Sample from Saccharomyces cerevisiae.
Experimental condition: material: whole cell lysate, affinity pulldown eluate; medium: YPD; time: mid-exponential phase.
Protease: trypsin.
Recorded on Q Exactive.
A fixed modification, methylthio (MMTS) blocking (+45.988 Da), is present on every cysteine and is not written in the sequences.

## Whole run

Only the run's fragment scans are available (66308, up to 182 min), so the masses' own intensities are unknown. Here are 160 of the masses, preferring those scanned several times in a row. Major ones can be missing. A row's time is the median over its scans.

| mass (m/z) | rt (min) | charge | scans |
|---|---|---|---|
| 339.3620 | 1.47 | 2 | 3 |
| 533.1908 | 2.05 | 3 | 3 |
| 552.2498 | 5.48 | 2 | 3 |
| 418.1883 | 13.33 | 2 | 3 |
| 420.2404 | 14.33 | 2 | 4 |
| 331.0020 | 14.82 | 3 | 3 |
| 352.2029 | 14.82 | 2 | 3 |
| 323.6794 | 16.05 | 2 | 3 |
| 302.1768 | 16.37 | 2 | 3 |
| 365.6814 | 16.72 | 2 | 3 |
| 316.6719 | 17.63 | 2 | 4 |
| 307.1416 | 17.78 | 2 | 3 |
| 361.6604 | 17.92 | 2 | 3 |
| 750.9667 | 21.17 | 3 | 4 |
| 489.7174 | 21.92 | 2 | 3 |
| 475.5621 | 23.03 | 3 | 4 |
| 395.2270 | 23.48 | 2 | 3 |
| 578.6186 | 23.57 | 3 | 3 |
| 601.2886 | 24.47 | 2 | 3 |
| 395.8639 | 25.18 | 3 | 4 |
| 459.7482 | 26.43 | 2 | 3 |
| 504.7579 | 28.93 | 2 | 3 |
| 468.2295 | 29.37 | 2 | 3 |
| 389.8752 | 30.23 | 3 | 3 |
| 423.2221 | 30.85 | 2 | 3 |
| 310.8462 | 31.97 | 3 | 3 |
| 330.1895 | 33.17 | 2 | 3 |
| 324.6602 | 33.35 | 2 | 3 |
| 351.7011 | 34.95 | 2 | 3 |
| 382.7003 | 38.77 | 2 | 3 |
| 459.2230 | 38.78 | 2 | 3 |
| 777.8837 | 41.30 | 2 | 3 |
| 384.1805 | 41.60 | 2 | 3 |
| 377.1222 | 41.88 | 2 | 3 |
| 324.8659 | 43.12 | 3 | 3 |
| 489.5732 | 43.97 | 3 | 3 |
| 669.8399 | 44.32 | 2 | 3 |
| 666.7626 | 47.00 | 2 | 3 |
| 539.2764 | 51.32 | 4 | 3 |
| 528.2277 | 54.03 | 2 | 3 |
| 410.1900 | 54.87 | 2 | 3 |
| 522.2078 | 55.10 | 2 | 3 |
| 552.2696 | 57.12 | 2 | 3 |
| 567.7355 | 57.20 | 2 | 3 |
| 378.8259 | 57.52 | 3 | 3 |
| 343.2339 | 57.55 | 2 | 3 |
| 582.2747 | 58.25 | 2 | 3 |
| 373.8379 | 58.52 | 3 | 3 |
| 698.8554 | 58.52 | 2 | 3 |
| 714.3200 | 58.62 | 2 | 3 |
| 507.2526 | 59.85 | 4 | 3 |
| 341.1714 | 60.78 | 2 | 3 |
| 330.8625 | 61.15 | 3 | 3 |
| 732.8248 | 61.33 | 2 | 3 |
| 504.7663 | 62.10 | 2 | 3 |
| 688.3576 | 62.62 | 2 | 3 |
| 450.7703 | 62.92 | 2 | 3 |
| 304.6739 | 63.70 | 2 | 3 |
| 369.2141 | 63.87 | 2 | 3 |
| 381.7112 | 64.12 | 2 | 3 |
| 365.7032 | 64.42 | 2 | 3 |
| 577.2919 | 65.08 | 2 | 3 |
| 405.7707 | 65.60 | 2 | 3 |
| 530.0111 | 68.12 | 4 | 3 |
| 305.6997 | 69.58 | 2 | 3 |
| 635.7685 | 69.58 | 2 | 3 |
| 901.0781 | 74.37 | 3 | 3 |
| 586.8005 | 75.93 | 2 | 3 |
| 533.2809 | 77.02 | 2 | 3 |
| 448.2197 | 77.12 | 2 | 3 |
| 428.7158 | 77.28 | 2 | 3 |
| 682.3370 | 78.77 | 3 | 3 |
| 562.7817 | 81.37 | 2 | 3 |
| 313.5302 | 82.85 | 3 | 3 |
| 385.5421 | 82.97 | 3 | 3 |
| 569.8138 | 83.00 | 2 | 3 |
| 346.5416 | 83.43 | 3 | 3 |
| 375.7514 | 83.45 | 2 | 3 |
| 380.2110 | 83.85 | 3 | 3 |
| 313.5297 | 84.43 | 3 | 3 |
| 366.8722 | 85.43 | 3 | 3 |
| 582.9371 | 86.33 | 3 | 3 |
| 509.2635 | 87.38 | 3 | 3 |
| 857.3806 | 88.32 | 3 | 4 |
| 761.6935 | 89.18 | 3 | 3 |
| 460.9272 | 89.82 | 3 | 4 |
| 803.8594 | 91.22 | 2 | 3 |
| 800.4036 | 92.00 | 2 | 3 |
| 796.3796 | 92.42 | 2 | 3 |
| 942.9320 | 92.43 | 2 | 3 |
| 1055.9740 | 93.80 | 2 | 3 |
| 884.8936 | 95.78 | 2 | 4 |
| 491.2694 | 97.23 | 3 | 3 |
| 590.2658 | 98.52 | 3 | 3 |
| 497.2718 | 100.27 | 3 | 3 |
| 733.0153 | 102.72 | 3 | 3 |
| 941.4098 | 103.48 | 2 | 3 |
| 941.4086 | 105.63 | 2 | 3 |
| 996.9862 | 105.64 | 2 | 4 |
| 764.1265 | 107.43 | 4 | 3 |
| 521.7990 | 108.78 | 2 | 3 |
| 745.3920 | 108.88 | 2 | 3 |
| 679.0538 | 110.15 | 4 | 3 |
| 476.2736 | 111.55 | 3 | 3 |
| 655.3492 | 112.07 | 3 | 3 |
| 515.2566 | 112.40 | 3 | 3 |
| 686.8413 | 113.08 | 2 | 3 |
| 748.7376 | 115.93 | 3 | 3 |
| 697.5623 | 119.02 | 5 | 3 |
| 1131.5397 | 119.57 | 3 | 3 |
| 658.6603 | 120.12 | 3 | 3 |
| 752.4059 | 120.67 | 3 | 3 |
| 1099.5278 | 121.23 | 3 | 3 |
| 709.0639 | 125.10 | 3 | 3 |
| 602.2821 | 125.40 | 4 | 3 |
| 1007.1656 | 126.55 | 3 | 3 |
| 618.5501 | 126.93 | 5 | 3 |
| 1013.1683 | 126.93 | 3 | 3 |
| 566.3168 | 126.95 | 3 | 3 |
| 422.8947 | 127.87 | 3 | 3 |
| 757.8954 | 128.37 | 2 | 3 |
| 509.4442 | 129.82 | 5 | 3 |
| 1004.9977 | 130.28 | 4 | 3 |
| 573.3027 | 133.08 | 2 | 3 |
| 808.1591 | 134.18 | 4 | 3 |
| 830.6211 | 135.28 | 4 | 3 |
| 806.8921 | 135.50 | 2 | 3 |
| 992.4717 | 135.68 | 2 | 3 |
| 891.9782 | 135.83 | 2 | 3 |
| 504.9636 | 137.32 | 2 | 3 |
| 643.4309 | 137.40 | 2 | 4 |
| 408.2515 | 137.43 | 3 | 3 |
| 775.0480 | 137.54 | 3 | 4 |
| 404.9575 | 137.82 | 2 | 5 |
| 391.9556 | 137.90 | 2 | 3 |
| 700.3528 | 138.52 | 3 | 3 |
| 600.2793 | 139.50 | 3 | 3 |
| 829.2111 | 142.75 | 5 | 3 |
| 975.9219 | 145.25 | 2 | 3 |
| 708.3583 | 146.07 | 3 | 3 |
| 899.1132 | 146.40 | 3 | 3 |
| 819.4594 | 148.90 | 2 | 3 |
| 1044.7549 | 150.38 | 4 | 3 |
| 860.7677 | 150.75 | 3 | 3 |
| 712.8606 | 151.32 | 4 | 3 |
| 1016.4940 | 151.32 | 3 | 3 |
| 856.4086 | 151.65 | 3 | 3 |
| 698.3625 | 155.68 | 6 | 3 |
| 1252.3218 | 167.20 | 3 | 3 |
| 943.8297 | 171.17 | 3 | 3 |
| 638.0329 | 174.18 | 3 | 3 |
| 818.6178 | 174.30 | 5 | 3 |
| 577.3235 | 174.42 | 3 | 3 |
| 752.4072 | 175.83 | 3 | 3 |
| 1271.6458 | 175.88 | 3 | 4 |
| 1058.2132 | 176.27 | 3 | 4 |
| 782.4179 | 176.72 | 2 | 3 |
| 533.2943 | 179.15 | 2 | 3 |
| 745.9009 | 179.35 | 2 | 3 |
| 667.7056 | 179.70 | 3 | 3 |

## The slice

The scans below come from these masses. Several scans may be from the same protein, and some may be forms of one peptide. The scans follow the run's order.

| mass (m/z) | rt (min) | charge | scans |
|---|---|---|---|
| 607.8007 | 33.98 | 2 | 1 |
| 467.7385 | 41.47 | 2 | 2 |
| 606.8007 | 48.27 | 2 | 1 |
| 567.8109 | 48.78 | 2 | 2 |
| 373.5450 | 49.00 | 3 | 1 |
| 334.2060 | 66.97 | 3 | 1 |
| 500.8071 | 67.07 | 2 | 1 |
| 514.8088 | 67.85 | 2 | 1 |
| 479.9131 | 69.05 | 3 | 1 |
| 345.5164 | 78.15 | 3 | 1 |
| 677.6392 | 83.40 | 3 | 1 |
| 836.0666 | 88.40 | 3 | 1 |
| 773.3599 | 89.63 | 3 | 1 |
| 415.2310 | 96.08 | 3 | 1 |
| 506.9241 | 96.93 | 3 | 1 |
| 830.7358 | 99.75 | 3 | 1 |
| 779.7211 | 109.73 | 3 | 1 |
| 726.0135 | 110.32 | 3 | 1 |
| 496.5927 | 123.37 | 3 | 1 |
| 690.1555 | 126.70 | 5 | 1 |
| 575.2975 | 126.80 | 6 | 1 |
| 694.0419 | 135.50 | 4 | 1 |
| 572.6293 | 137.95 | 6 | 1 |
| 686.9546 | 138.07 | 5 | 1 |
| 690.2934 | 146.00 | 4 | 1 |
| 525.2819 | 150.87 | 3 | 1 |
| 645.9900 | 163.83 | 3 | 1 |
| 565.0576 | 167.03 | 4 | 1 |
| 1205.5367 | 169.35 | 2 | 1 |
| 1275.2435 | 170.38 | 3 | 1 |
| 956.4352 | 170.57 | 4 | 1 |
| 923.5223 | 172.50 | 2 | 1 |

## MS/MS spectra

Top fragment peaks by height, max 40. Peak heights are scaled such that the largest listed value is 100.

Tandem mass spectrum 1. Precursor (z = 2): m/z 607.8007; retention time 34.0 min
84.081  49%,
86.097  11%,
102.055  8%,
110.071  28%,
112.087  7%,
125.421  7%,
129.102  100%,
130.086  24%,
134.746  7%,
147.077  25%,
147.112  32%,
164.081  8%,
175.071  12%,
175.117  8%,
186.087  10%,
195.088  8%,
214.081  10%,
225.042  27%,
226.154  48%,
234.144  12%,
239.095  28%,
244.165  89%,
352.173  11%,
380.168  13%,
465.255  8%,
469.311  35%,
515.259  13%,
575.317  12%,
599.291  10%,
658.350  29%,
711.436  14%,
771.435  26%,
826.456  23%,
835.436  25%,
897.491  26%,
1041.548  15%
Assignments:
mz,ion
147.11,y1 +K
234.14,y2 +S
575.32,y5 +LNN
835.44,y7 +LM(ox)
515.26,y9^2 +GH
186.09,b2 +AN
380.17,b4 +GH
129.10,y1-H2O
130.09,y1-NH3
658.35,y6-CH4SO
771.44,y7-CH4SO
352.17,a4
599.29,prec-NH3^2
84.08,K-NH3 immonium
86.10,L/I immonium
110.07,H immonium
Ranking:
1. ANGHLM(ox)LNNSK - 99%
Protein: Leucine--tRNA ligase, cytoplasmic (CDC60, P26637)

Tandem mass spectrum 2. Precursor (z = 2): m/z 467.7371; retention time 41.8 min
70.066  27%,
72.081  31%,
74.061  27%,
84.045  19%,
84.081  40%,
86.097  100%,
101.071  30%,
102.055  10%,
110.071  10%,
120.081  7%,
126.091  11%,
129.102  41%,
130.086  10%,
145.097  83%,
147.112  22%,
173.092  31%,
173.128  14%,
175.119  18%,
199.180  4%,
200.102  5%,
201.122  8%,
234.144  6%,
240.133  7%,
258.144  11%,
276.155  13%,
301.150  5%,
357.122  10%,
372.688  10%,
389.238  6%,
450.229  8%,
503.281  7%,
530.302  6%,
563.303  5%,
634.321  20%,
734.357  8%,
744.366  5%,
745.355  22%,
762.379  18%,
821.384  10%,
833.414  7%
Assignments:
mz,ion
147.11,y1 +K
276.16,y2 +E
389.24,y3 +L
503.28,y4 +N
634.32,y5 +M
762.38,y6 +Q
833.41,y7 +A
173.09,b2 +TA
301.15,b3 +Q
129.10,y1-H2O
130.09,y1-NH3
258.14,y2-H2O
744.37,y6-H2O
745.36,y6-NH3
372.69,y6-H2O^2
74.06,a1
145.10,a2
200.10,internal AQ
84.05,E-H2O immonium
84.08,K-NH3 immonium
86.10,L/I immonium
101.07,Q immonium
102.06,E immonium
Ranking:
1. TAQMNLEK - 99%
Protein: Nucleolar pre-ribosomal-associated protein 1 (URB1, P34241)

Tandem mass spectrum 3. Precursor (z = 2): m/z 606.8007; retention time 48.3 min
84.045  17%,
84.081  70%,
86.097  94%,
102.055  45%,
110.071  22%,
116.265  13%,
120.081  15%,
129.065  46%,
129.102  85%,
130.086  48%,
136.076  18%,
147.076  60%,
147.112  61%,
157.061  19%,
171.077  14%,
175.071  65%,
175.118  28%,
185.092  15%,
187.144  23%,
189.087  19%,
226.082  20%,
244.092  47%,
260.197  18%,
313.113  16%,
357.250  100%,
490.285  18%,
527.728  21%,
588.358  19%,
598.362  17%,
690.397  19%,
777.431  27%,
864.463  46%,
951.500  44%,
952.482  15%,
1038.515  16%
Assignments:
mz,ion
147.11,y1 +K
490.29,y4 +TLE
690.40,y6 +SI
777.43,y7 +S
864.46,y8 +S
951.50,y9 +S
1038.52,y10 +S
175.07,b2 +SS
129.10,y1-H2O
130.09,y1-NH3
157.06,b2-H2O
244.09,b3-H2O
147.08,a2
84.05,E-H2O immonium
84.08,K-NH3 immonium
86.10,L/I immonium
102.06,E immonium
Ranking:
1. SSSSSSSITLEK - 98%
Protein: Protein ECM30 (ECM30, Q06673)

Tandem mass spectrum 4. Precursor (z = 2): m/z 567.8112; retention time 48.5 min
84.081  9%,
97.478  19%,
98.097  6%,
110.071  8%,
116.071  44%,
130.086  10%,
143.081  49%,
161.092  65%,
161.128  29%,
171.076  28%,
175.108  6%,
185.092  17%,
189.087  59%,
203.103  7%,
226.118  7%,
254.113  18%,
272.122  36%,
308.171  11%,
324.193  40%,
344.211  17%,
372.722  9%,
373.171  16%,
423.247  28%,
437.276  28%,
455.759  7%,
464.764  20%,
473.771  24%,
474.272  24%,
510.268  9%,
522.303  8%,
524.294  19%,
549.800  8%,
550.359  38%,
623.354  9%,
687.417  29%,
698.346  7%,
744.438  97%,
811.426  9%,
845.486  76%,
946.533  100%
Assignments: none
Ranking: unidentified

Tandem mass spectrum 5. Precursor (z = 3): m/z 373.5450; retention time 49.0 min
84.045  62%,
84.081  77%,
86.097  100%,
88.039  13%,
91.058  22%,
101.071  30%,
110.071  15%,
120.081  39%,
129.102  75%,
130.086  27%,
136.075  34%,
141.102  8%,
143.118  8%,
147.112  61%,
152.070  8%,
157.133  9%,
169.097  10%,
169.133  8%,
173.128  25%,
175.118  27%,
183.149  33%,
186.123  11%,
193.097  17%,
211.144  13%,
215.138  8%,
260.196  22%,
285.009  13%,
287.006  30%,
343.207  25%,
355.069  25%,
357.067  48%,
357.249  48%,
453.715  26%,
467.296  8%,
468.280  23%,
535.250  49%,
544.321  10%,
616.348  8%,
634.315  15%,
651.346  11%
Assignments:
mz,ion
147.11,y1 +K
260.20,y2 +L
357.25,y3 +P
535.25,b5
634.32,b6 +V
129.10,y1-H2O
130.09,y1-NH3
467.30,y4-H2O
468.28,y4-NH3
84.05,Q-NH3 immonium
84.08,K-NH3 immonium
86.10,L/I immonium
88.04,D immonium
101.07,Q immonium
136.08,Y immonium
Ranking:
1. KAYGDVQPLK - 99%
Protein: Adenosylhomocysteinase (SAH1, P39954)

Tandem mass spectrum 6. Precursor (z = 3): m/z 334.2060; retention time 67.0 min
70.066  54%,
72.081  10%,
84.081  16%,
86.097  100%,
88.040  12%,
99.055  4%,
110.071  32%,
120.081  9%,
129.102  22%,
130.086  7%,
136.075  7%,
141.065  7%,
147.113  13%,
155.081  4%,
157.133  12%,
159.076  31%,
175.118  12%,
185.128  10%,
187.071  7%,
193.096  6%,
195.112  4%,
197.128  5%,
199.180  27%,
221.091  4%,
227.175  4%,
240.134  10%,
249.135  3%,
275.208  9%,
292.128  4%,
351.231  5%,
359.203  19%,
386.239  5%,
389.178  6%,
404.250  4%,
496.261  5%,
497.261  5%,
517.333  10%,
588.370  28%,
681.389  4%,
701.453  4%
Assignments:
mz,ion
147.11,y1 +K
275.21,y2 +K
404.25,y3 +E
517.33,y4 +I
588.37,y5 +A
701.45,y6 +I
351.23,y6^2
187.07,b2 +DA
129.10,y1-H2O
130.09,y1-NH3
386.24,y3-H2O
88.04,a1
159.08,a2
157.13,internal AL-CO
185.13,internal AL
199.18,internal LI-CO
227.18,internal LI
84.08,K-NH3 immonium
86.10,L/I immonium
Ranking:
1. DALIAIEKK - 99%
Protein: Leucine--tRNA ligase, cytoplasmic (CDC60, P26637)

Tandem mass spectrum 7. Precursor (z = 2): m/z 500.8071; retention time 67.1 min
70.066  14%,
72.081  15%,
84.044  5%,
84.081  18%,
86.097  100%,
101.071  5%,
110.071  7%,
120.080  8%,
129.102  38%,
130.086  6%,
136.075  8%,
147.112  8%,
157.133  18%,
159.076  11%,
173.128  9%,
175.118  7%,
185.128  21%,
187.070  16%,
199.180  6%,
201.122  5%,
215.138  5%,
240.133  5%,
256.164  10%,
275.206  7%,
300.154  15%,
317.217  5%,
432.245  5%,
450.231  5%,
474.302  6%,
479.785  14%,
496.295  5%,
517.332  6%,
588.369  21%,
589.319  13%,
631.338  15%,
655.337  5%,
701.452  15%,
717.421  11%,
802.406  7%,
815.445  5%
The same neutral mass as scan 6, at another charge and at about the same time. The peaks in common include scan 6's b2, y1, y2, y4, y5 and y6.
Assignments:
mz,ion
147.11,y1 +K
275.21,y2 +K
517.33,y4 +IE
588.37,y5 +A
701.45,y6 +I
187.07,b2 +DA
300.15,b3 +L
129.10,y1-H2O
130.09,y1-NH3
159.08,a2
157.13,internal AL-CO
185.13,internal AL
84.04,E-H2O immonium
84.08,K-NH3 immonium
86.10,L/I immonium
Ranking:
1. DALIAIEKK - 99%
Protein: Leucine--tRNA ligase, cytoplasmic (CDC60, P26637)

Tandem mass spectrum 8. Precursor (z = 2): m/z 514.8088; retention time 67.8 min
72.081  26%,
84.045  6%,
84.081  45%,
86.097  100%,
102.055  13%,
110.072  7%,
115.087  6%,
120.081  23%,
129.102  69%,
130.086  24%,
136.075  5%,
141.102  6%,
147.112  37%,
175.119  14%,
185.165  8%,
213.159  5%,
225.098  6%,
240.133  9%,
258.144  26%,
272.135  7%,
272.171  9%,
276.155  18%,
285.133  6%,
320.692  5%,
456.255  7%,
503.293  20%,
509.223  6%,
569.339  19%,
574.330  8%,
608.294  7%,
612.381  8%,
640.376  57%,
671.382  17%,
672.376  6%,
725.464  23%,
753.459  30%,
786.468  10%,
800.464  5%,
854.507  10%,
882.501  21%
Assignments:
mz,ion
147.11,y1 +K
276.16,y2 +E
272.14,b2 +RD
456.26,b4 +AL
569.34,b5 +I
640.38,b6 +A
320.69,b6^2
753.46,b7 +I
882.50,b8 +E
129.10,y1-H2O
130.09,y1-NH3
258.14,y2-H2O
612.38,a6
725.46,a7
854.51,a8
84.05,E-H2O immonium
84.08,K-NH3 immonium
86.10,L/I immonium
102.06,E immonium
Ranking:
1. RDALIAIEK - 99%
Protein: Leucine--tRNA ligase, cytoplasmic (CDC60, P26637)

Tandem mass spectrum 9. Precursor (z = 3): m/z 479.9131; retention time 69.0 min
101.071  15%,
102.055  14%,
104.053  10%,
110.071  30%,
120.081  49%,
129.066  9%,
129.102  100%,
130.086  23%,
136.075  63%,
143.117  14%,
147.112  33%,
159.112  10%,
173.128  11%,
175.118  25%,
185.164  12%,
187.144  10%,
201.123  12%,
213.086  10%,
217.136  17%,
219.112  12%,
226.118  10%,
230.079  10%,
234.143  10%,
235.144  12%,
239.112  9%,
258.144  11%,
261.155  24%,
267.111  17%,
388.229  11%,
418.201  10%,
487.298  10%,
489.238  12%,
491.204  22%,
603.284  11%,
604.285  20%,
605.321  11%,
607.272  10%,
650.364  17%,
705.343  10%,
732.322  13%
Assignments:
mz,ion
147.11,y1 +K
261.16,y2 +N
491.20,y4 +DD
604.29,y5 +L
705.34,y6 +T
605.32,b5
129.10,y1-H2O
130.09,y1-NH3
101.07,Q immonium
102.06,E immonium
120.08,F immonium
Ranking:
1. KLFSEQTLDDNK - 99%
Protein: Leucine--tRNA ligase, cytoplasmic (CDC60, P26637)

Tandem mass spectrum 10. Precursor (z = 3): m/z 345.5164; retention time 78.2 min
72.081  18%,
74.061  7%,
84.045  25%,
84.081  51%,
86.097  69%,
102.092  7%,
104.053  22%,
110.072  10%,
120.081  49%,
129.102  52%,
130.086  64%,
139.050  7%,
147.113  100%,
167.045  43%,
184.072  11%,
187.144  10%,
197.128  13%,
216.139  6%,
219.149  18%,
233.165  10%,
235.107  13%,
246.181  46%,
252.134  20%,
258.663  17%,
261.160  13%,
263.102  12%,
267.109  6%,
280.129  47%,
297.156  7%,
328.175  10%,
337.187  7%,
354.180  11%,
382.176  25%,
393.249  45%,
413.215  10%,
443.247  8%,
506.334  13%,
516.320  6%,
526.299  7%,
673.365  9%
Assignments:
mz,ion
147.11,y1 +K
74.06,y1^2
187.14,y3^2 +LI
129.10,y1-H2O
130.09,y1-NH3
84.05,E-H2O immonium
84.08,K-NH3 immonium
86.10,L/I immonium
Ranking:
1. KESDSDLIK - 70%
Protein: Nucleolar pre-ribosomal-associated protein 1 (URB1, P34241), if the peptide is right

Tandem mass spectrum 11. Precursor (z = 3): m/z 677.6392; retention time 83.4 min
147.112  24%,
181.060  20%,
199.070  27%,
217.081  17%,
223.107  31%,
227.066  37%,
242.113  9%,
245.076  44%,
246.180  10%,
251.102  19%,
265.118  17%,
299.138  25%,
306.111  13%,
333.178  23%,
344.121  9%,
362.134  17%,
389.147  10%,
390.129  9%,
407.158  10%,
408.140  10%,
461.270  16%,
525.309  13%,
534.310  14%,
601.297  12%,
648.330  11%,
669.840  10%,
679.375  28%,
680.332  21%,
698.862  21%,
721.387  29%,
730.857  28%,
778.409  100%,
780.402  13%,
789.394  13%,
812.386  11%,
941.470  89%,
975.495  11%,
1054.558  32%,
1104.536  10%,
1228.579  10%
Assignments:
mz,ion
147.11,y1 +K
333.18,y3 +GE
461.27,y4 +K
721.39,y6 +PY
778.41,y7 +G
941.47,y8 +Y
1054.56,y9 +I
601.30,y10^2 +M(ox)
680.33,y12^2 +GT
730.86,y13^2 +T
812.39,y14^2 +Y
245.08,b2 +ED
408.14,b3 +Y
648.33,y12-CH4SO^2
698.86,y13-CH4SO^2
227.07,b2-H2O
390.13,b3-H2O
217.08,a2
265.12,internal YT
306.11,internal GTM(ox)
407.16,internal TGTM(ox)
Ranking:
1. EDYYTGTM(ox)IYGPYKGEK - 99%
Protein: Leucine--tRNA ligase, cytoplasmic (CDC60, P26637)

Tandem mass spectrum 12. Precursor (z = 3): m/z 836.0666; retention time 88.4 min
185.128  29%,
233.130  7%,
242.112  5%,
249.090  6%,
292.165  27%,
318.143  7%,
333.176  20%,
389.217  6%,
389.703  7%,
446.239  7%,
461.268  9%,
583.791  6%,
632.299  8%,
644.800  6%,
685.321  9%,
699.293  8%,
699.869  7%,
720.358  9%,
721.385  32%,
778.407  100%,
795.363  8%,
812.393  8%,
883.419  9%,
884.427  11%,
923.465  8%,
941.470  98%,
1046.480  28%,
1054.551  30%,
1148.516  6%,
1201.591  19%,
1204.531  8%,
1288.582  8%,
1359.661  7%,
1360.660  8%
Compared with scan 11, this peptide measures about 475.28 Da heavier. Shared peaks include scan 11's y3, y4, y6, y7, y8, y9 and y14^2. Moved by the same mass: scan 11's b2 to 720.36 (b6 here), b3 to 883.42 (b7 here).
Assignments:
mz,ion
333.18,y3 +GEK
461.27,y4 +K
721.39,y6 +PY
778.41,y7 +G
389.70,y7^2
941.47,y8 +Y
1054.55,y9 +I
1201.59,y10 +M(ox)
1359.66,y12 +GT
812.39,y14^2 +YT
185.13,b2 +IA
720.36,b6
883.42,b7 +Y
1046.48,b8 +Y
1204.53,b10 +TG
923.47,y8-H2O
1288.58,b11-NH3
249.09,internal TM(ox)
292.17,internal YK
318.14,internal YGP
389.22,internal PYK
446.24,internal GPYK
1360.66,y12+i
Ranking:
1. IAYKEDYYTGTM(ox)IYGPYKGEK - 99%
Protein: Leucine--tRNA ligase, cytoplasmic (CDC60, P26637)

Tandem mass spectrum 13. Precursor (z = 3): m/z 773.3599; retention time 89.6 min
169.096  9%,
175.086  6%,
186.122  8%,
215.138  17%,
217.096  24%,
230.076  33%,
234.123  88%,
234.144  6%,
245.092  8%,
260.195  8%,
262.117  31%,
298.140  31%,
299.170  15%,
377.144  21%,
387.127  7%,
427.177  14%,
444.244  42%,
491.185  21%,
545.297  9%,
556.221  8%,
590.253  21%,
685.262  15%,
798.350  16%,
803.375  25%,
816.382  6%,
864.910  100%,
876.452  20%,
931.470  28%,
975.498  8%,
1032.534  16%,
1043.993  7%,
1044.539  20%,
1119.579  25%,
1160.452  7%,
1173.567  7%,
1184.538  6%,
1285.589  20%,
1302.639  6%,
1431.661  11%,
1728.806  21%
Assignments:
mz,ion
444.24,y4
545.30,y5 +T
803.38,y7 +EE
931.47,y8 +K
1044.54,y9 +I
1302.64,y11 +EE
1431.66,y12 +E
816.38,y14^2 +AE
1728.81,y15 +P
864.91,y15^2
262.12,b2 +NF
377.14,b3 +D
491.19,b4 +N
590.25,b5 +V
245.09,b2-NH3
234.12,a2
169.10,internal PA
230.08,internal DN
298.14,internal PAE
427.18,internal PAEE
556.22,internal PAEEE
685.26,internal PAEEEE
Ranking:
1. NFDNVPAEEEEIKEETPAEK - 99%
Protein: Leucine--tRNA ligase, cytoplasmic (CDC60, P26637)

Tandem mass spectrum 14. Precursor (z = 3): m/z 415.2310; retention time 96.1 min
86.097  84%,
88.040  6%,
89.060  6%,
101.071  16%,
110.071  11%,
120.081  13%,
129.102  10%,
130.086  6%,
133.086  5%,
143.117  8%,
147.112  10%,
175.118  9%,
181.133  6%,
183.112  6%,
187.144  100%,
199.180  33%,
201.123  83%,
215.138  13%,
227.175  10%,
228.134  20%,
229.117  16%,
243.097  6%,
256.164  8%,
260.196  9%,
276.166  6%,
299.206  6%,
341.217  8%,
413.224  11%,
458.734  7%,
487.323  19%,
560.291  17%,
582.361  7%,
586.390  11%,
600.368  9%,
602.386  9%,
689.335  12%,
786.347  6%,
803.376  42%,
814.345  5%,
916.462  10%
Assignments:
mz,ion
175.12,y1 +R
276.17,y2 +T
413.22,y3 +H
560.29,y4 +F
689.34,y5 +E
803.38,y6 +N
916.46,y7 +L
458.73,y7^2
215.14,b2 +TI
786.35,y6-NH3
187.14,a2
199.18,internal IL-CO
227.18,internal IL
228.13,internal LN
341.22,internal LLN
86.10,L/I immonium
110.07,H immonium
120.08,F immonium
Ranking:
1. TILLNEFHTR - 99%
Protein: Nucleolar pre-ribosomal-associated protein 1 (URB1, P34241)

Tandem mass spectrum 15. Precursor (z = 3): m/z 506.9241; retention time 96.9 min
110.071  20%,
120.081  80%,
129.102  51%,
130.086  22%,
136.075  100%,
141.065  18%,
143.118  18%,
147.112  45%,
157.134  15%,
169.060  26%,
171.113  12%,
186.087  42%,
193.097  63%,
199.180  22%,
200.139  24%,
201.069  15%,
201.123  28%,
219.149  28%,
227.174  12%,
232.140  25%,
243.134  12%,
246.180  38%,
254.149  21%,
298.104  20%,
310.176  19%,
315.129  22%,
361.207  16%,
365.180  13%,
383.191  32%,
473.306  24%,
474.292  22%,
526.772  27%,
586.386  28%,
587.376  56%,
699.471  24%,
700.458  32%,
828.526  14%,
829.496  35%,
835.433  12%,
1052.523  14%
Assignments:
mz,ion
147.11,y1 +K
1052.52,y9
526.77,y9^2
129.10,y1-H2O
130.09,y1-NH3
193.10,a2
110.07,H immonium
120.08,F immonium
136.08,Y immonium
Ranking:
1. GYFVPDSHIENLK - 60%
Protein: Choline/ethanolaminephosphotransferase 1 (EPT1, P22140), if the peptide is right

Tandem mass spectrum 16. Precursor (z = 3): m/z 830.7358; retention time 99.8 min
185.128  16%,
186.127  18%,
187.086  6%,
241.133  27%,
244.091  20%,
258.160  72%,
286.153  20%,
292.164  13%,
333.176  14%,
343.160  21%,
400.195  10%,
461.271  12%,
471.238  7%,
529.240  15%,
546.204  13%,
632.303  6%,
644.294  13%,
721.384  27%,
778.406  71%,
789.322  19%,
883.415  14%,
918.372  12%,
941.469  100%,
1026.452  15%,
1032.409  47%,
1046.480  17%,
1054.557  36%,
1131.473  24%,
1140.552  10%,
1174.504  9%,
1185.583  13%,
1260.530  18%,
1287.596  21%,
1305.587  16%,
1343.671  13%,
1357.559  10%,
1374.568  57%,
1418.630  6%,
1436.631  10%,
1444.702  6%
Compared with scan 12, the neutral mass is about 15.99 Da lighter. The peaks in common include scan 12's b7, b8, y3, y4, y6, y7, y8 and y9. Moved by the same mass: scan 12's y10 to 1185.58, y12 to 1343.67.
Assignments:
mz,ion
333.18,y3 +GEK
461.27,y4 +K
721.38,y6 +PY
778.41,y7 +G
941.47,y8 +Y
471.24,y8^2
1054.56,y9 +I
1185.58,y10 +M
1343.67,y12 +GT
1444.70,y13 +T
185.13,b2 +IA
883.42,b7
1046.48,b8 +Y
1305.59,b11 +TGT
1436.63,b12 +M
1287.60,b11-H2O
644.29,b11-H2O^2
1418.63,b12-H2O
292.16,internal YK
Ranking:
1. IAYKEDYYTGTMIYGPYKGEK - 99%
Protein: Leucine--tRNA ligase, cytoplasmic (CDC60, P26637)

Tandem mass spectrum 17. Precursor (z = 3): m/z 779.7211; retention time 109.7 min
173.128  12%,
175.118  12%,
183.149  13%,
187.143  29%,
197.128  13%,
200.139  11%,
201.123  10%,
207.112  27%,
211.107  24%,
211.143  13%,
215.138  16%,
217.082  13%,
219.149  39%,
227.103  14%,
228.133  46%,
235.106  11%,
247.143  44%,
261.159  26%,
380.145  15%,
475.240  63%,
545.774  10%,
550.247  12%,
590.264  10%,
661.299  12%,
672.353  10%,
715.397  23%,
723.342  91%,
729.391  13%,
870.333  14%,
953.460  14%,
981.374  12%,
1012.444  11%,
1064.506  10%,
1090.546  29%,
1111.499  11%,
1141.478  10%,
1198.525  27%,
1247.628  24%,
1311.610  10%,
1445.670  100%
Assignments:
mz,ion
175.12,y1 +R
475.24,y3 +HY
590.26,y4 +D
661.30,y5 +A
1090.55,y9
545.77,y9^2
1445.67,y12 +PEE
723.34,y12^2
228.13,b2 +VQ
211.11,b2-NH3
200.14,a2
183.15,internal IP-CO
211.14,internal IP
217.08,internal SE
227.10,internal PE
380.15,internal SEY
Ranking:
1. VQSEYLGIPEEGPFKADHYR as its M+2 isotope - 90%
Protein: Adenosylhomocysteinase (SAH1, P39954)

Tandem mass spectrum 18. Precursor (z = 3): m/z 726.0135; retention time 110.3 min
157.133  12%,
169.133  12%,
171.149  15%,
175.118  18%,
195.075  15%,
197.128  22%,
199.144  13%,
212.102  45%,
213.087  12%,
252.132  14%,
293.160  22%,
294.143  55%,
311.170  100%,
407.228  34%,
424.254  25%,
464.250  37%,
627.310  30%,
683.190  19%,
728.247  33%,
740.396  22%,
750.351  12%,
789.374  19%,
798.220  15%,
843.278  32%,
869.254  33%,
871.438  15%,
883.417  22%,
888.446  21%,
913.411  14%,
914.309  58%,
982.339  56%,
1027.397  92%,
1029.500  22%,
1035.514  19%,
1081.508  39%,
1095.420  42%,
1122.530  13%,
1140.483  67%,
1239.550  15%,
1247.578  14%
Compared with scan 16, this peptide measures about 314.17 Da lighter. Recurring here: scan 16's b7. Moved by the same mass: that scan's y7 to 464.25 (y4 here), y8 to 627.31 (y5 here), y9 to 740.40 (y6 here), y12 to 1029.50 (y9 here).
Assignments:
mz,ion
407.23,y3 +PYK
464.25,y4 +G
627.31,y5 +Y
740.40,y6 +I
871.44,y7 +M
1029.50,y9 +GT
883.42,b7
157.13,a2
Ranking:
1. IAYKEDYYTGTMIYGPYK - 90%
Protein: Leucine--tRNA ligase, cytoplasmic (CDC60, P26637)

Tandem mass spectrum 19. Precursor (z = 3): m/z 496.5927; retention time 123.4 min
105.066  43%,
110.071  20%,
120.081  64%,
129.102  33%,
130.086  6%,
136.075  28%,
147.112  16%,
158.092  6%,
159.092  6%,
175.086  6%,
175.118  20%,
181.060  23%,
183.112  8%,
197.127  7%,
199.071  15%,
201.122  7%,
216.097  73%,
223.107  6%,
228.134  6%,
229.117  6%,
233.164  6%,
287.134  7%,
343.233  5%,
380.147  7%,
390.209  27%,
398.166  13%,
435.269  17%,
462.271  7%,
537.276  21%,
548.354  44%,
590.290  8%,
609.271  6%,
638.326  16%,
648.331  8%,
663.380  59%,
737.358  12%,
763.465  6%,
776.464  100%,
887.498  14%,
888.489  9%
Assignments:
mz,ion
175.12,y1 +R
390.21,y4 +GAS
537.28,y5 +F
638.33,y6 +T
590.29,b5
737.36,b6 +F
158.09,y1-NH3
183.11,b2-NH3
287.13,b5-NH3^2
216.10,internal GAS
120.08,F immonium
Ranking:
1. KANEFFLTFGASR - 99%
Protein: Nucleolar pre-ribosomal-associated protein 1 (URB1, P34241)

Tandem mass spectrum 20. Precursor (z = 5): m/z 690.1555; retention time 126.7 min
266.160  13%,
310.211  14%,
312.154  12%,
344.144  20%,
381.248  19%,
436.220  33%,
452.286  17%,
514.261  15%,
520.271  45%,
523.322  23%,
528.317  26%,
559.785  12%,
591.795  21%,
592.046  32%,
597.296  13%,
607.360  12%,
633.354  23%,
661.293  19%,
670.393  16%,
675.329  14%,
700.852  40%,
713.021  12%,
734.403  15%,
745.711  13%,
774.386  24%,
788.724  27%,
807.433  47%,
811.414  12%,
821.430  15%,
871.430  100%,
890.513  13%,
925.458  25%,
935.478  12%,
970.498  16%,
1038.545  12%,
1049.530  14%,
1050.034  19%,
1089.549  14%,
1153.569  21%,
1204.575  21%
Assignments:
mz,ion
514.26,y4
661.29,y5 +M(ox)
774.39,y6 +I
871.43,y7 +P
436.22,y7^2
970.50,y8 +V
607.36,b5
935.48,b15^2
1049.53,b17^2 +ID
745.71,b18^3 +H
788.72,b19^3 +E
597.30,y5-CH4SO
807.43,y7-CH4SO
310.21,internal IVP
1050.03,b17^2+i
Ranking:
1. DLLHKPEYYGIKPEWIDHEIVPIM(ox)HTEK - 90%
Protein: Leucine--tRNA ligase, cytoplasmic (CDC60, P26637)
Probable co-eluting peptide: AAPVLAFPVDGPNSTIGGASTK (3+, m/z 690.70): b5 452.29, y6 520.27, b6 523.32, y7 633.35, b7 670.39, y8 734.40, y9 821.43, y12 1089.55, y13 1204.58

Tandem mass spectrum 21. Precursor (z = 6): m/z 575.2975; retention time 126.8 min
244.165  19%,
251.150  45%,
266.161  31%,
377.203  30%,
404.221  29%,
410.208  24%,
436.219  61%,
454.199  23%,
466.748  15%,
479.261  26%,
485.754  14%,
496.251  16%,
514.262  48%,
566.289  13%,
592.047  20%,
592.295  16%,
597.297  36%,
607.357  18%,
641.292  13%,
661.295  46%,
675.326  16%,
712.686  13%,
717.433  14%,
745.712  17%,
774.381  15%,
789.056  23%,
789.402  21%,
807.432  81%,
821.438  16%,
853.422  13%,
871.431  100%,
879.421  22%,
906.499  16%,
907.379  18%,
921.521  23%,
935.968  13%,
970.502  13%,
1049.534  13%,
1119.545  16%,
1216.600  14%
Same neutral mass as scan 20, at another charge and at about the same time. Shared peaks include that scan's b17^2, b18^3, y4, y5, y6, y7, y7^2 and y8.
Assignments:
mz,ion
377.20,y3 +TEK
514.26,y4 +H
661.30,y5 +M(ox)
774.38,y6 +I
871.43,y7 +P
436.22,y7^2
970.50,y8 +V
485.75,y8^2
789.40,y13^2
479.26,b4
607.36,b5 +K
1216.60,b10
1049.53,b17^2
745.71,b18^3 +H
496.25,y4-H2O
597.30,y5-CH4SO
807.43,y7-CH4SO
853.42,y7-H2O
404.22,y7-CH4SO^2
906.50,y8-CH4SO
251.15,internal LH
266.16,internal HK
641.29,internal PEWID
Ranking:
1. DLLHKPEYYGIKPEWIDHEIVPIM(ox)HTEK - 90%
Protein: Leucine--tRNA ligase, cytoplasmic (CDC60, P26637)

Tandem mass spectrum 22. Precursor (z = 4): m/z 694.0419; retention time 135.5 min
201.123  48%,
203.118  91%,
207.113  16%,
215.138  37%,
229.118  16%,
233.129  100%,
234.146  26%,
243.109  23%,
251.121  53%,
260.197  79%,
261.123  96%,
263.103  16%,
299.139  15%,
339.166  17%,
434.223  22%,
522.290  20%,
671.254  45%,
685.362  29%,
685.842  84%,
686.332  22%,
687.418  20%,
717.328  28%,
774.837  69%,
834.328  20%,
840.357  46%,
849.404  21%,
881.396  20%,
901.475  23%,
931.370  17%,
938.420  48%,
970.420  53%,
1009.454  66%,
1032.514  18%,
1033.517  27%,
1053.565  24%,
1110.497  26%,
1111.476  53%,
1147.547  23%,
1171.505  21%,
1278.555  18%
Assignments:
mz,ion
234.15,y2 +SK
881.40,y7
938.42,y8 +G
1009.45,y9 +A
717.33,y13^2
774.84,y14^2 +N(deam)
840.36,y15^2 +M
970.42,y17^2 +PY
671.25,b6
834.33,b7 +Y
931.37,b8 +P
251.12,a2
Ranking:
1. FMSSM(ox)AYPYMN(deam)GVMHAGHCFTLSK - 55%
2. FM(ox)SSMAYPYMN(deam)GVMHAGHCFTLSK - 35%
The peaks do not settle the modification site.
Protein: Leucine--tRNA ligase, cytoplasmic (CDC60, P26637)

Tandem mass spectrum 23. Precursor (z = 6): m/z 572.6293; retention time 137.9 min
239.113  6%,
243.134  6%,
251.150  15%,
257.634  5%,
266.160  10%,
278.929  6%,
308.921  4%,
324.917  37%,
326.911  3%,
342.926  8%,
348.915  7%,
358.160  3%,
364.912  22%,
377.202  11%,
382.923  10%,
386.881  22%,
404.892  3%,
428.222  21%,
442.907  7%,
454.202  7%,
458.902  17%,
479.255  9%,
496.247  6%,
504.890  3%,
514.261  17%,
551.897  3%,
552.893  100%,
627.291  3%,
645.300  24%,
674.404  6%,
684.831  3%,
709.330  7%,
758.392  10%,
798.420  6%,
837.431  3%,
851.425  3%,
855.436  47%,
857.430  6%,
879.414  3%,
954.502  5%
Relative to scan 20, the neutral mass is about 16.01 Da lighter. Shared peaks include scan 20's y4. Shifted by that mass, divided by the ion's charge: scan 20's y5 to 645.30, y7 to 855.44, y7^2 to 428.22, y8 to 954.50.
Assignments:
mz,ion
377.20,y3 +TEK
514.26,y4 +H
257.63,y4^2
645.30,y5 +M
855.44,y7 +PI
428.22,y7^2
954.50,y8 +V
479.26,b4
496.25,y4-H2O
627.29,y5-H2O
837.43,y7-H2O
709.33,internal PIMHTE
Ranking:
1. DLLHKPEYYGIKPEWIDHEIVPIMHTEK - 90%
Protein: Leucine--tRNA ligase, cytoplasmic (CDC60, P26637)

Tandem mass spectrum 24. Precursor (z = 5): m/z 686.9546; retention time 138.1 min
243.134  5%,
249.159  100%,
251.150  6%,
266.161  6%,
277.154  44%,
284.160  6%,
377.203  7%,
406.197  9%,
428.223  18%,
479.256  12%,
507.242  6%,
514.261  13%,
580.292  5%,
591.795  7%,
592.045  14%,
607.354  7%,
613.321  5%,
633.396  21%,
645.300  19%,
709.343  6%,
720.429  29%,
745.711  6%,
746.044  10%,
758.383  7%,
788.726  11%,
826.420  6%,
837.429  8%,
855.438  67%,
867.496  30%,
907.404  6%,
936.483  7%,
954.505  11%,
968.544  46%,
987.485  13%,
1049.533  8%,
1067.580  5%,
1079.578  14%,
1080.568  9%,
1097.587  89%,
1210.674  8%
Same neutral mass as scan 23, in a different charge state and at about the same time. The peaks in common include that scan's b4, y3, y4, y5, y7, y7^2 and y8.
Assignments:
mz,ion
377.20,y3 +TEK
514.26,y4 +H
645.30,y5 +M
758.38,y6 +I
855.44,y7 +P
428.22,y7^2
954.51,y8 +V
1067.58,y9 +I
987.49,y16^2
479.26,b4
607.35,b5 +K
580.29,b9^2
1049.53,b17^2
745.71,b18^3 +H
788.73,b19^3 +E
826.42,b20^3 +I
837.43,y7-H2O
746.04,b18^3+i
Ranking:
1. DLLHKPEYYGIKPEWIDHEIVPIMHTEK - 99%
Protein: Leucine--tRNA ligase, cytoplasmic (CDC60, P26637)
Probable co-eluting peptide: YLETFSPYLLK (2+, m/z 687.37): b2 277.15, b3 406.20, b4 507.24, y5 633.40, y6 720.43, y7 867.50, y8 968.54, y9 1097.59, y10 1210.67

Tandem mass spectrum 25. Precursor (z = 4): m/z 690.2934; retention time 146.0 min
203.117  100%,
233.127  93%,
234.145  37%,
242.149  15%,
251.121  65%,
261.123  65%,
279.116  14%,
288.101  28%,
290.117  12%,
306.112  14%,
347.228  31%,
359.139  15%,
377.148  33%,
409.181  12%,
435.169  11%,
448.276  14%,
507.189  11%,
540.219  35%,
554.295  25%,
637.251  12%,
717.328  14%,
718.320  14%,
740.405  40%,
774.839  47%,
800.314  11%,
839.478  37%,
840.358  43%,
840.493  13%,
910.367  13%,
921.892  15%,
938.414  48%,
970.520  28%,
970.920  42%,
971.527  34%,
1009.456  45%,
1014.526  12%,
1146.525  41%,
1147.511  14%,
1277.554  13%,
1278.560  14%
Assignments:
mz,ion
234.15,y2 +SK
347.23,y3 +L
448.28,y4 +T
938.41,y8
1009.46,y9 +A
1146.53,y10 +H
1277.55,y11 +M
717.33,y13^2 +GV
774.84,y14^2 +N(deam)
840.36,y15^2 +M
921.89,y16^2 +Y
279.12,b2 +FM
910.37,b16^2
435.17,b4-H2O
637.25,b6-H2O
800.31,b7-H2O
251.12,a2
233.13,internal YP-CO
261.12,internal YP
288.10,internal MSS-H2O
290.12,internal SMA
306.11,internal MSS
377.15,internal SSMA
507.19,internal PYMN(deam)
1278.56,y11+i
Ranking:
1. FMSSMAYPYMN(deam)GVMHAGHCFTLSK as its M+1 isotope - 90%
Protein: Leucine--tRNA ligase, cytoplasmic (CDC60, P26637)

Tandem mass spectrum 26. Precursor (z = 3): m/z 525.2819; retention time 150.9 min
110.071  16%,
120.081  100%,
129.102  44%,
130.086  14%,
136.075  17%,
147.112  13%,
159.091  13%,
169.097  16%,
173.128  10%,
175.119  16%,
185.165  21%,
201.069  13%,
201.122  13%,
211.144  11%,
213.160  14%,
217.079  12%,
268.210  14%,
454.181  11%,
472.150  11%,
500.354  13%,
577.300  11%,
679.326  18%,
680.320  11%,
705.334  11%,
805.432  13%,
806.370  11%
Assignments: none
Ranking: no reliable match

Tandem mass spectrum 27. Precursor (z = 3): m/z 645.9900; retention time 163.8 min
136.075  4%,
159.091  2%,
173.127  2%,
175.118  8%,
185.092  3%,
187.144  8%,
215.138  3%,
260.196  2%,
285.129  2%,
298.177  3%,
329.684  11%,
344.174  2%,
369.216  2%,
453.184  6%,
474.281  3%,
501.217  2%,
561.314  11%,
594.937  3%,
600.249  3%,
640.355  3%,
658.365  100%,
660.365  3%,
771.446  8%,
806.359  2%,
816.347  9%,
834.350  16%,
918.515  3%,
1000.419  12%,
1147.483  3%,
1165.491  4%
Assignments:
mz,ion
175.12,y1 +R
474.28,y3 +IW
561.31,y4 +S
658.37,y5 +P
329.68,y5^2
771.45,y6 +I
918.52,y7 +F
453.18,b3 +WEH
600.25,b4 +F
834.35,b6 +SF
1165.49,b9 +PSF
344.17,y2-NH3
640.36,y5-H2O
816.35,b6-H2O
1000.42,b8-H2O
1147.48,b9-H2O
806.36,a6
185.09,internal PS
298.18,internal IPS
159.09,W immonium
Ranking:
1. WEHFSFPSFIPSIWR - 99%
Protein: Nucleolar pre-ribosomal-associated protein 1 (URB1, P34241)

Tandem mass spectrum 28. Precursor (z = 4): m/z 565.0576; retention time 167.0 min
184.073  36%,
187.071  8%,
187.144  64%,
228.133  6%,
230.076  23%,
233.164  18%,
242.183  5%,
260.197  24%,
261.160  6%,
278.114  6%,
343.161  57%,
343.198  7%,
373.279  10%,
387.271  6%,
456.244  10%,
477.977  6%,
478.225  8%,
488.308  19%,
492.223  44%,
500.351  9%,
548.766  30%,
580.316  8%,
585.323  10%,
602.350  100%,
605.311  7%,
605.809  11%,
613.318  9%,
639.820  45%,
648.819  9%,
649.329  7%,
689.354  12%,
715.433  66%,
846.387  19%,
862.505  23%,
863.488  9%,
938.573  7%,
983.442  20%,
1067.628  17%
Assignments:
mz,ion
260.20,y2 +LK
373.28,y3 +I
187.14,y3^2
488.31,y4 +D
602.35,y5 +N
715.43,y6 +I
862.51,y7 +F
187.07,b2 +AD
846.39,b8
983.44,b9 +H
492.22,b9^2
548.77,b10^2 +I
605.31,b11^2 +L
648.82,b12^2 +S
585.32,y5-NH3
639.82,b12-H2O^2
689.35,b13-H2O^2
228.13,internal IN
230.08,internal ND
233.16,internal FI-CO
261.16,internal FI
343.16,internal IND
456.24,internal INDI
Ranking:
1. ADSDKLSEHILSVFINDILK - 99%
Protein: Nucleolar pre-ribosomal-associated protein 1 (URB1, P34241)

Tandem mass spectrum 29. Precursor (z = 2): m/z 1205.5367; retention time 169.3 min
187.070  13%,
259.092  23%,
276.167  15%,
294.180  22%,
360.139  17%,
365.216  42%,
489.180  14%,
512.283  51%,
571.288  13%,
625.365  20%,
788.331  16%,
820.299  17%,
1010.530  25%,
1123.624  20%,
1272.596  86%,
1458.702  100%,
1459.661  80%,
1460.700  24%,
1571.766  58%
Assignments:
mz,ion
294.18,y2 +FK
365.22,y3 +A
512.28,y4 +F
625.37,y5 +L
1010.53,y8 +EQQ
1123.62,y9 +I
1272.60,y10 +C
1458.70,y11 +W
1571.77,y12 +L
187.07,b2 +GE
276.17,y2-H2O
820.30,b7-H2O
259.09,internal EE
360.14,internal ETE
489.18,internal ETEE
Ranking:
1. GETEEEYLWCIEQQLFAFK as its M+1 isotope - 90%
Protein: Adenosylhomocysteinase (SAH1, P39954)

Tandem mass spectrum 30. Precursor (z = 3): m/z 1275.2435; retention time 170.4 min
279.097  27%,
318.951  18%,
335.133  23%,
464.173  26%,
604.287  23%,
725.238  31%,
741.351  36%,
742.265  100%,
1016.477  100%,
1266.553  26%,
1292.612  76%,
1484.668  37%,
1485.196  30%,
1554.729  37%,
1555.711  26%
Assignments:
mz,ion
604.29,y5
741.35,y6 +H
1016.48,y8 +FQ
1554.73,y12
279.10,b2 +DY
742.27,b6
1292.61,b12
725.24,b6-NH3
335.13,internal YGN
464.17,internal YGNE
Ranking:
1. DYYGNEIGPLGISADQMTDEVFDYIFQHQDDVK as its M+1 isotope - 90%
Protein: Leucine--tRNA ligase, cytoplasmic (CDC60, P26637)

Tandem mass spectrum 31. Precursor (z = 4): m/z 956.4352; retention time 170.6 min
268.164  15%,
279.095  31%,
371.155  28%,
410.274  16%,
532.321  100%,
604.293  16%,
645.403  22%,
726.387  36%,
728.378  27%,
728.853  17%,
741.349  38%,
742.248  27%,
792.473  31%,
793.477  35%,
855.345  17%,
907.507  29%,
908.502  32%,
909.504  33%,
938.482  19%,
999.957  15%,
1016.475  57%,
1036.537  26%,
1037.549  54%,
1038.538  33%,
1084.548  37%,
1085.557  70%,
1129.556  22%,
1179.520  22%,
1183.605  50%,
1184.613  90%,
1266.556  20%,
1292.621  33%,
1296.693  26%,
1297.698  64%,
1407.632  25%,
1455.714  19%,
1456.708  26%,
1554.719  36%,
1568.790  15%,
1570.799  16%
Assignments:
mz,ion
604.29,y5
741.35,y6 +H
1016.48,y8 +FQ
1129.56,y9 +I
1407.63,y11 +DY
1554.72,y12 +F
999.96,y16^2
279.10,b2 +DY
855.35,b7
1179.52,b11
1292.62,b12 +I
268.16,internal IGP
Ranking:
1. DYYGNEIGPLGISADQMTDEVFDYIFQHQDDVK - 90%
Protein: Leucine--tRNA ligase, cytoplasmic (CDC60, P26637)

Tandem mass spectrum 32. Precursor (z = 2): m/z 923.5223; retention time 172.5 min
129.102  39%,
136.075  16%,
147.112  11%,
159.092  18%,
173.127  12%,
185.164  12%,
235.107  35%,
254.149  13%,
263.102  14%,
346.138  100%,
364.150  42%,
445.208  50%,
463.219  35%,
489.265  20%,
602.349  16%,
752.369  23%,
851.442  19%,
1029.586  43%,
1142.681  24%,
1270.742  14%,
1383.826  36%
Assignments:
mz,ion
147.11,y1 +K
489.27,y4 +DNI
602.35,y5 +L
1029.59,y9
1142.68,y10 +L
1270.74,y11 +Q
1383.83,y12 +I
263.10,b2 +DF
364.15,b3 +T
463.22,b4 +V
129.10,y1-H2O
346.14,b3-H2O
445.21,b4-H2O
235.11,a2
Ranking:
1. DFTVIQLSNLILDNIK - 99%
Protein: Protein ECM30 (ECM30, Q06673)

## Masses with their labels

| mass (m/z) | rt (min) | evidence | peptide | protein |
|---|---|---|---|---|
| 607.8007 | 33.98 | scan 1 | ANGHLM(ox)LNNSK | CDC60 |
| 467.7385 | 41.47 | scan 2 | TAQMNLEK | URB1 |
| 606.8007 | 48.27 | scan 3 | SSSSSSSITLEK | ECM30 |
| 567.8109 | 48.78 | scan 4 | unknown | - |
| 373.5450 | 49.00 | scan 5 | KAYGDVQPLK | SAH1 |
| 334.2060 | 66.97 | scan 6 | DALIAIEKK | CDC60 |
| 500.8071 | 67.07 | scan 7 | DALIAIEKK | CDC60 |
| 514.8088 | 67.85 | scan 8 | RDALIAIEK | CDC60 |
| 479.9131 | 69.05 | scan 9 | KLFSEQTLDDNK | CDC60 |
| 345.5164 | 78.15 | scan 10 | KESDSDLIK (uncertain) | URB1, if the peptide is right |
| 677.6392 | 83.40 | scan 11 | EDYYTGTM(ox)IYGPYKGEK | CDC60 |
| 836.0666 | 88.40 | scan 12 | IAYKEDYYTGTM(ox)IYGPYKGEK | CDC60 |
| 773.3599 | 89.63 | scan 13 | NFDNVPAEEEEIKEETPAEK | CDC60 |
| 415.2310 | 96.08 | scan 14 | TILLNEFHTR | URB1 |
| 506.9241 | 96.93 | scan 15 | GYFVPDSHIENLK (uncertain) | EPT1, if the peptide is right |
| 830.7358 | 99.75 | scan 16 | IAYKEDYYTGTMIYGPYKGEK | CDC60 |
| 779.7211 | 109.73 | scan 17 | VQSEYLGIPEEGPFKADHYR as its M+2 isotope | SAH1 |
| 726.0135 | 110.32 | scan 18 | IAYKEDYYTGTMIYGPYK | CDC60 |
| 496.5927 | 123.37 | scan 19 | KANEFFLTFGASR | URB1 |
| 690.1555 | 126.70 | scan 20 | DLLHKPEYYGIKPEWIDHEIVPIM(ox)HTEK | CDC60 |
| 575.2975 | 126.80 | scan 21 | DLLHKPEYYGIKPEWIDHEIVPIM(ox)HTEK | CDC60 |
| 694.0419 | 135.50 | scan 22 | FMSSM(ox)AYPYMN(deam)GVMHAGHCFTLSK (site uncertain) | CDC60 |
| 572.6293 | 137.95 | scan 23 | DLLHKPEYYGIKPEWIDHEIVPIMHTEK | CDC60 |
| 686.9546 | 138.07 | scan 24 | DLLHKPEYYGIKPEWIDHEIVPIMHTEK | CDC60 |
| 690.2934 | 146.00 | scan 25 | FMSSMAYPYMN(deam)GVMHAGHCFTLSK as its M+1 isotope | CDC60 |
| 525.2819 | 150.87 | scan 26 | unknown | - |
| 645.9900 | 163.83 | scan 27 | WEHFSFPSFIPSIWR | URB1 |
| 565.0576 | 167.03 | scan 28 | ADSDKLSEHILSVFINDILK | URB1 |
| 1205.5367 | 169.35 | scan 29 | GETEEEYLWCIEQQLFAFK as its M+1 isotope | SAH1 |
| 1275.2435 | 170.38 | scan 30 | DYYGNEIGPLGISADQMTDEVFDYIFQHQDDVK as its M+1 isotope | CDC60 |
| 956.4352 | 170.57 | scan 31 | DYYGNEIGPLGISADQMTDEVFDYIFQHQDDVK | CDC60 |
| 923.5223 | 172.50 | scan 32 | DFTVIQLSNLILDNIK | ECM30 |

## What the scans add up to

- Scans 1, 6, 7, 8, 9, 11, 12, 13, 16, 18, 20, 21, 22, 23, 24, 25, 30 and 31: 11 peptides of Leucine--tRNA ligase, cytoplasmic (CDC60, P26637). These scans cover residues 13-22, 59-82, 127-146, 425-452, 482-502, 629-661, 719-729 and 969-980 of its 1090 residues.
- Scans 2, 14, 19, 27 and 28: 5 peptides of Nucleolar pre-ribosomal-associated protein 1 (URB1, P34241). These scans cover residues 230-249, 284-296, 478-487, 1035-1049 and 1492-1499 of its 1764 residues. Scan 10 may belong here too.
- Scans 3 and 32: 2 peptides of Protein ECM30 (ECM30, Q06673). These scans cover residues 587-602 and 1103-1114 of its 1274 residues.
- Scans 5, 17 and 29: 3 peptides of Adenosylhomocysteinase (SAH1, P39954). These scans cover residues 38-47, 105-123 and 429-448 of its 449 residues.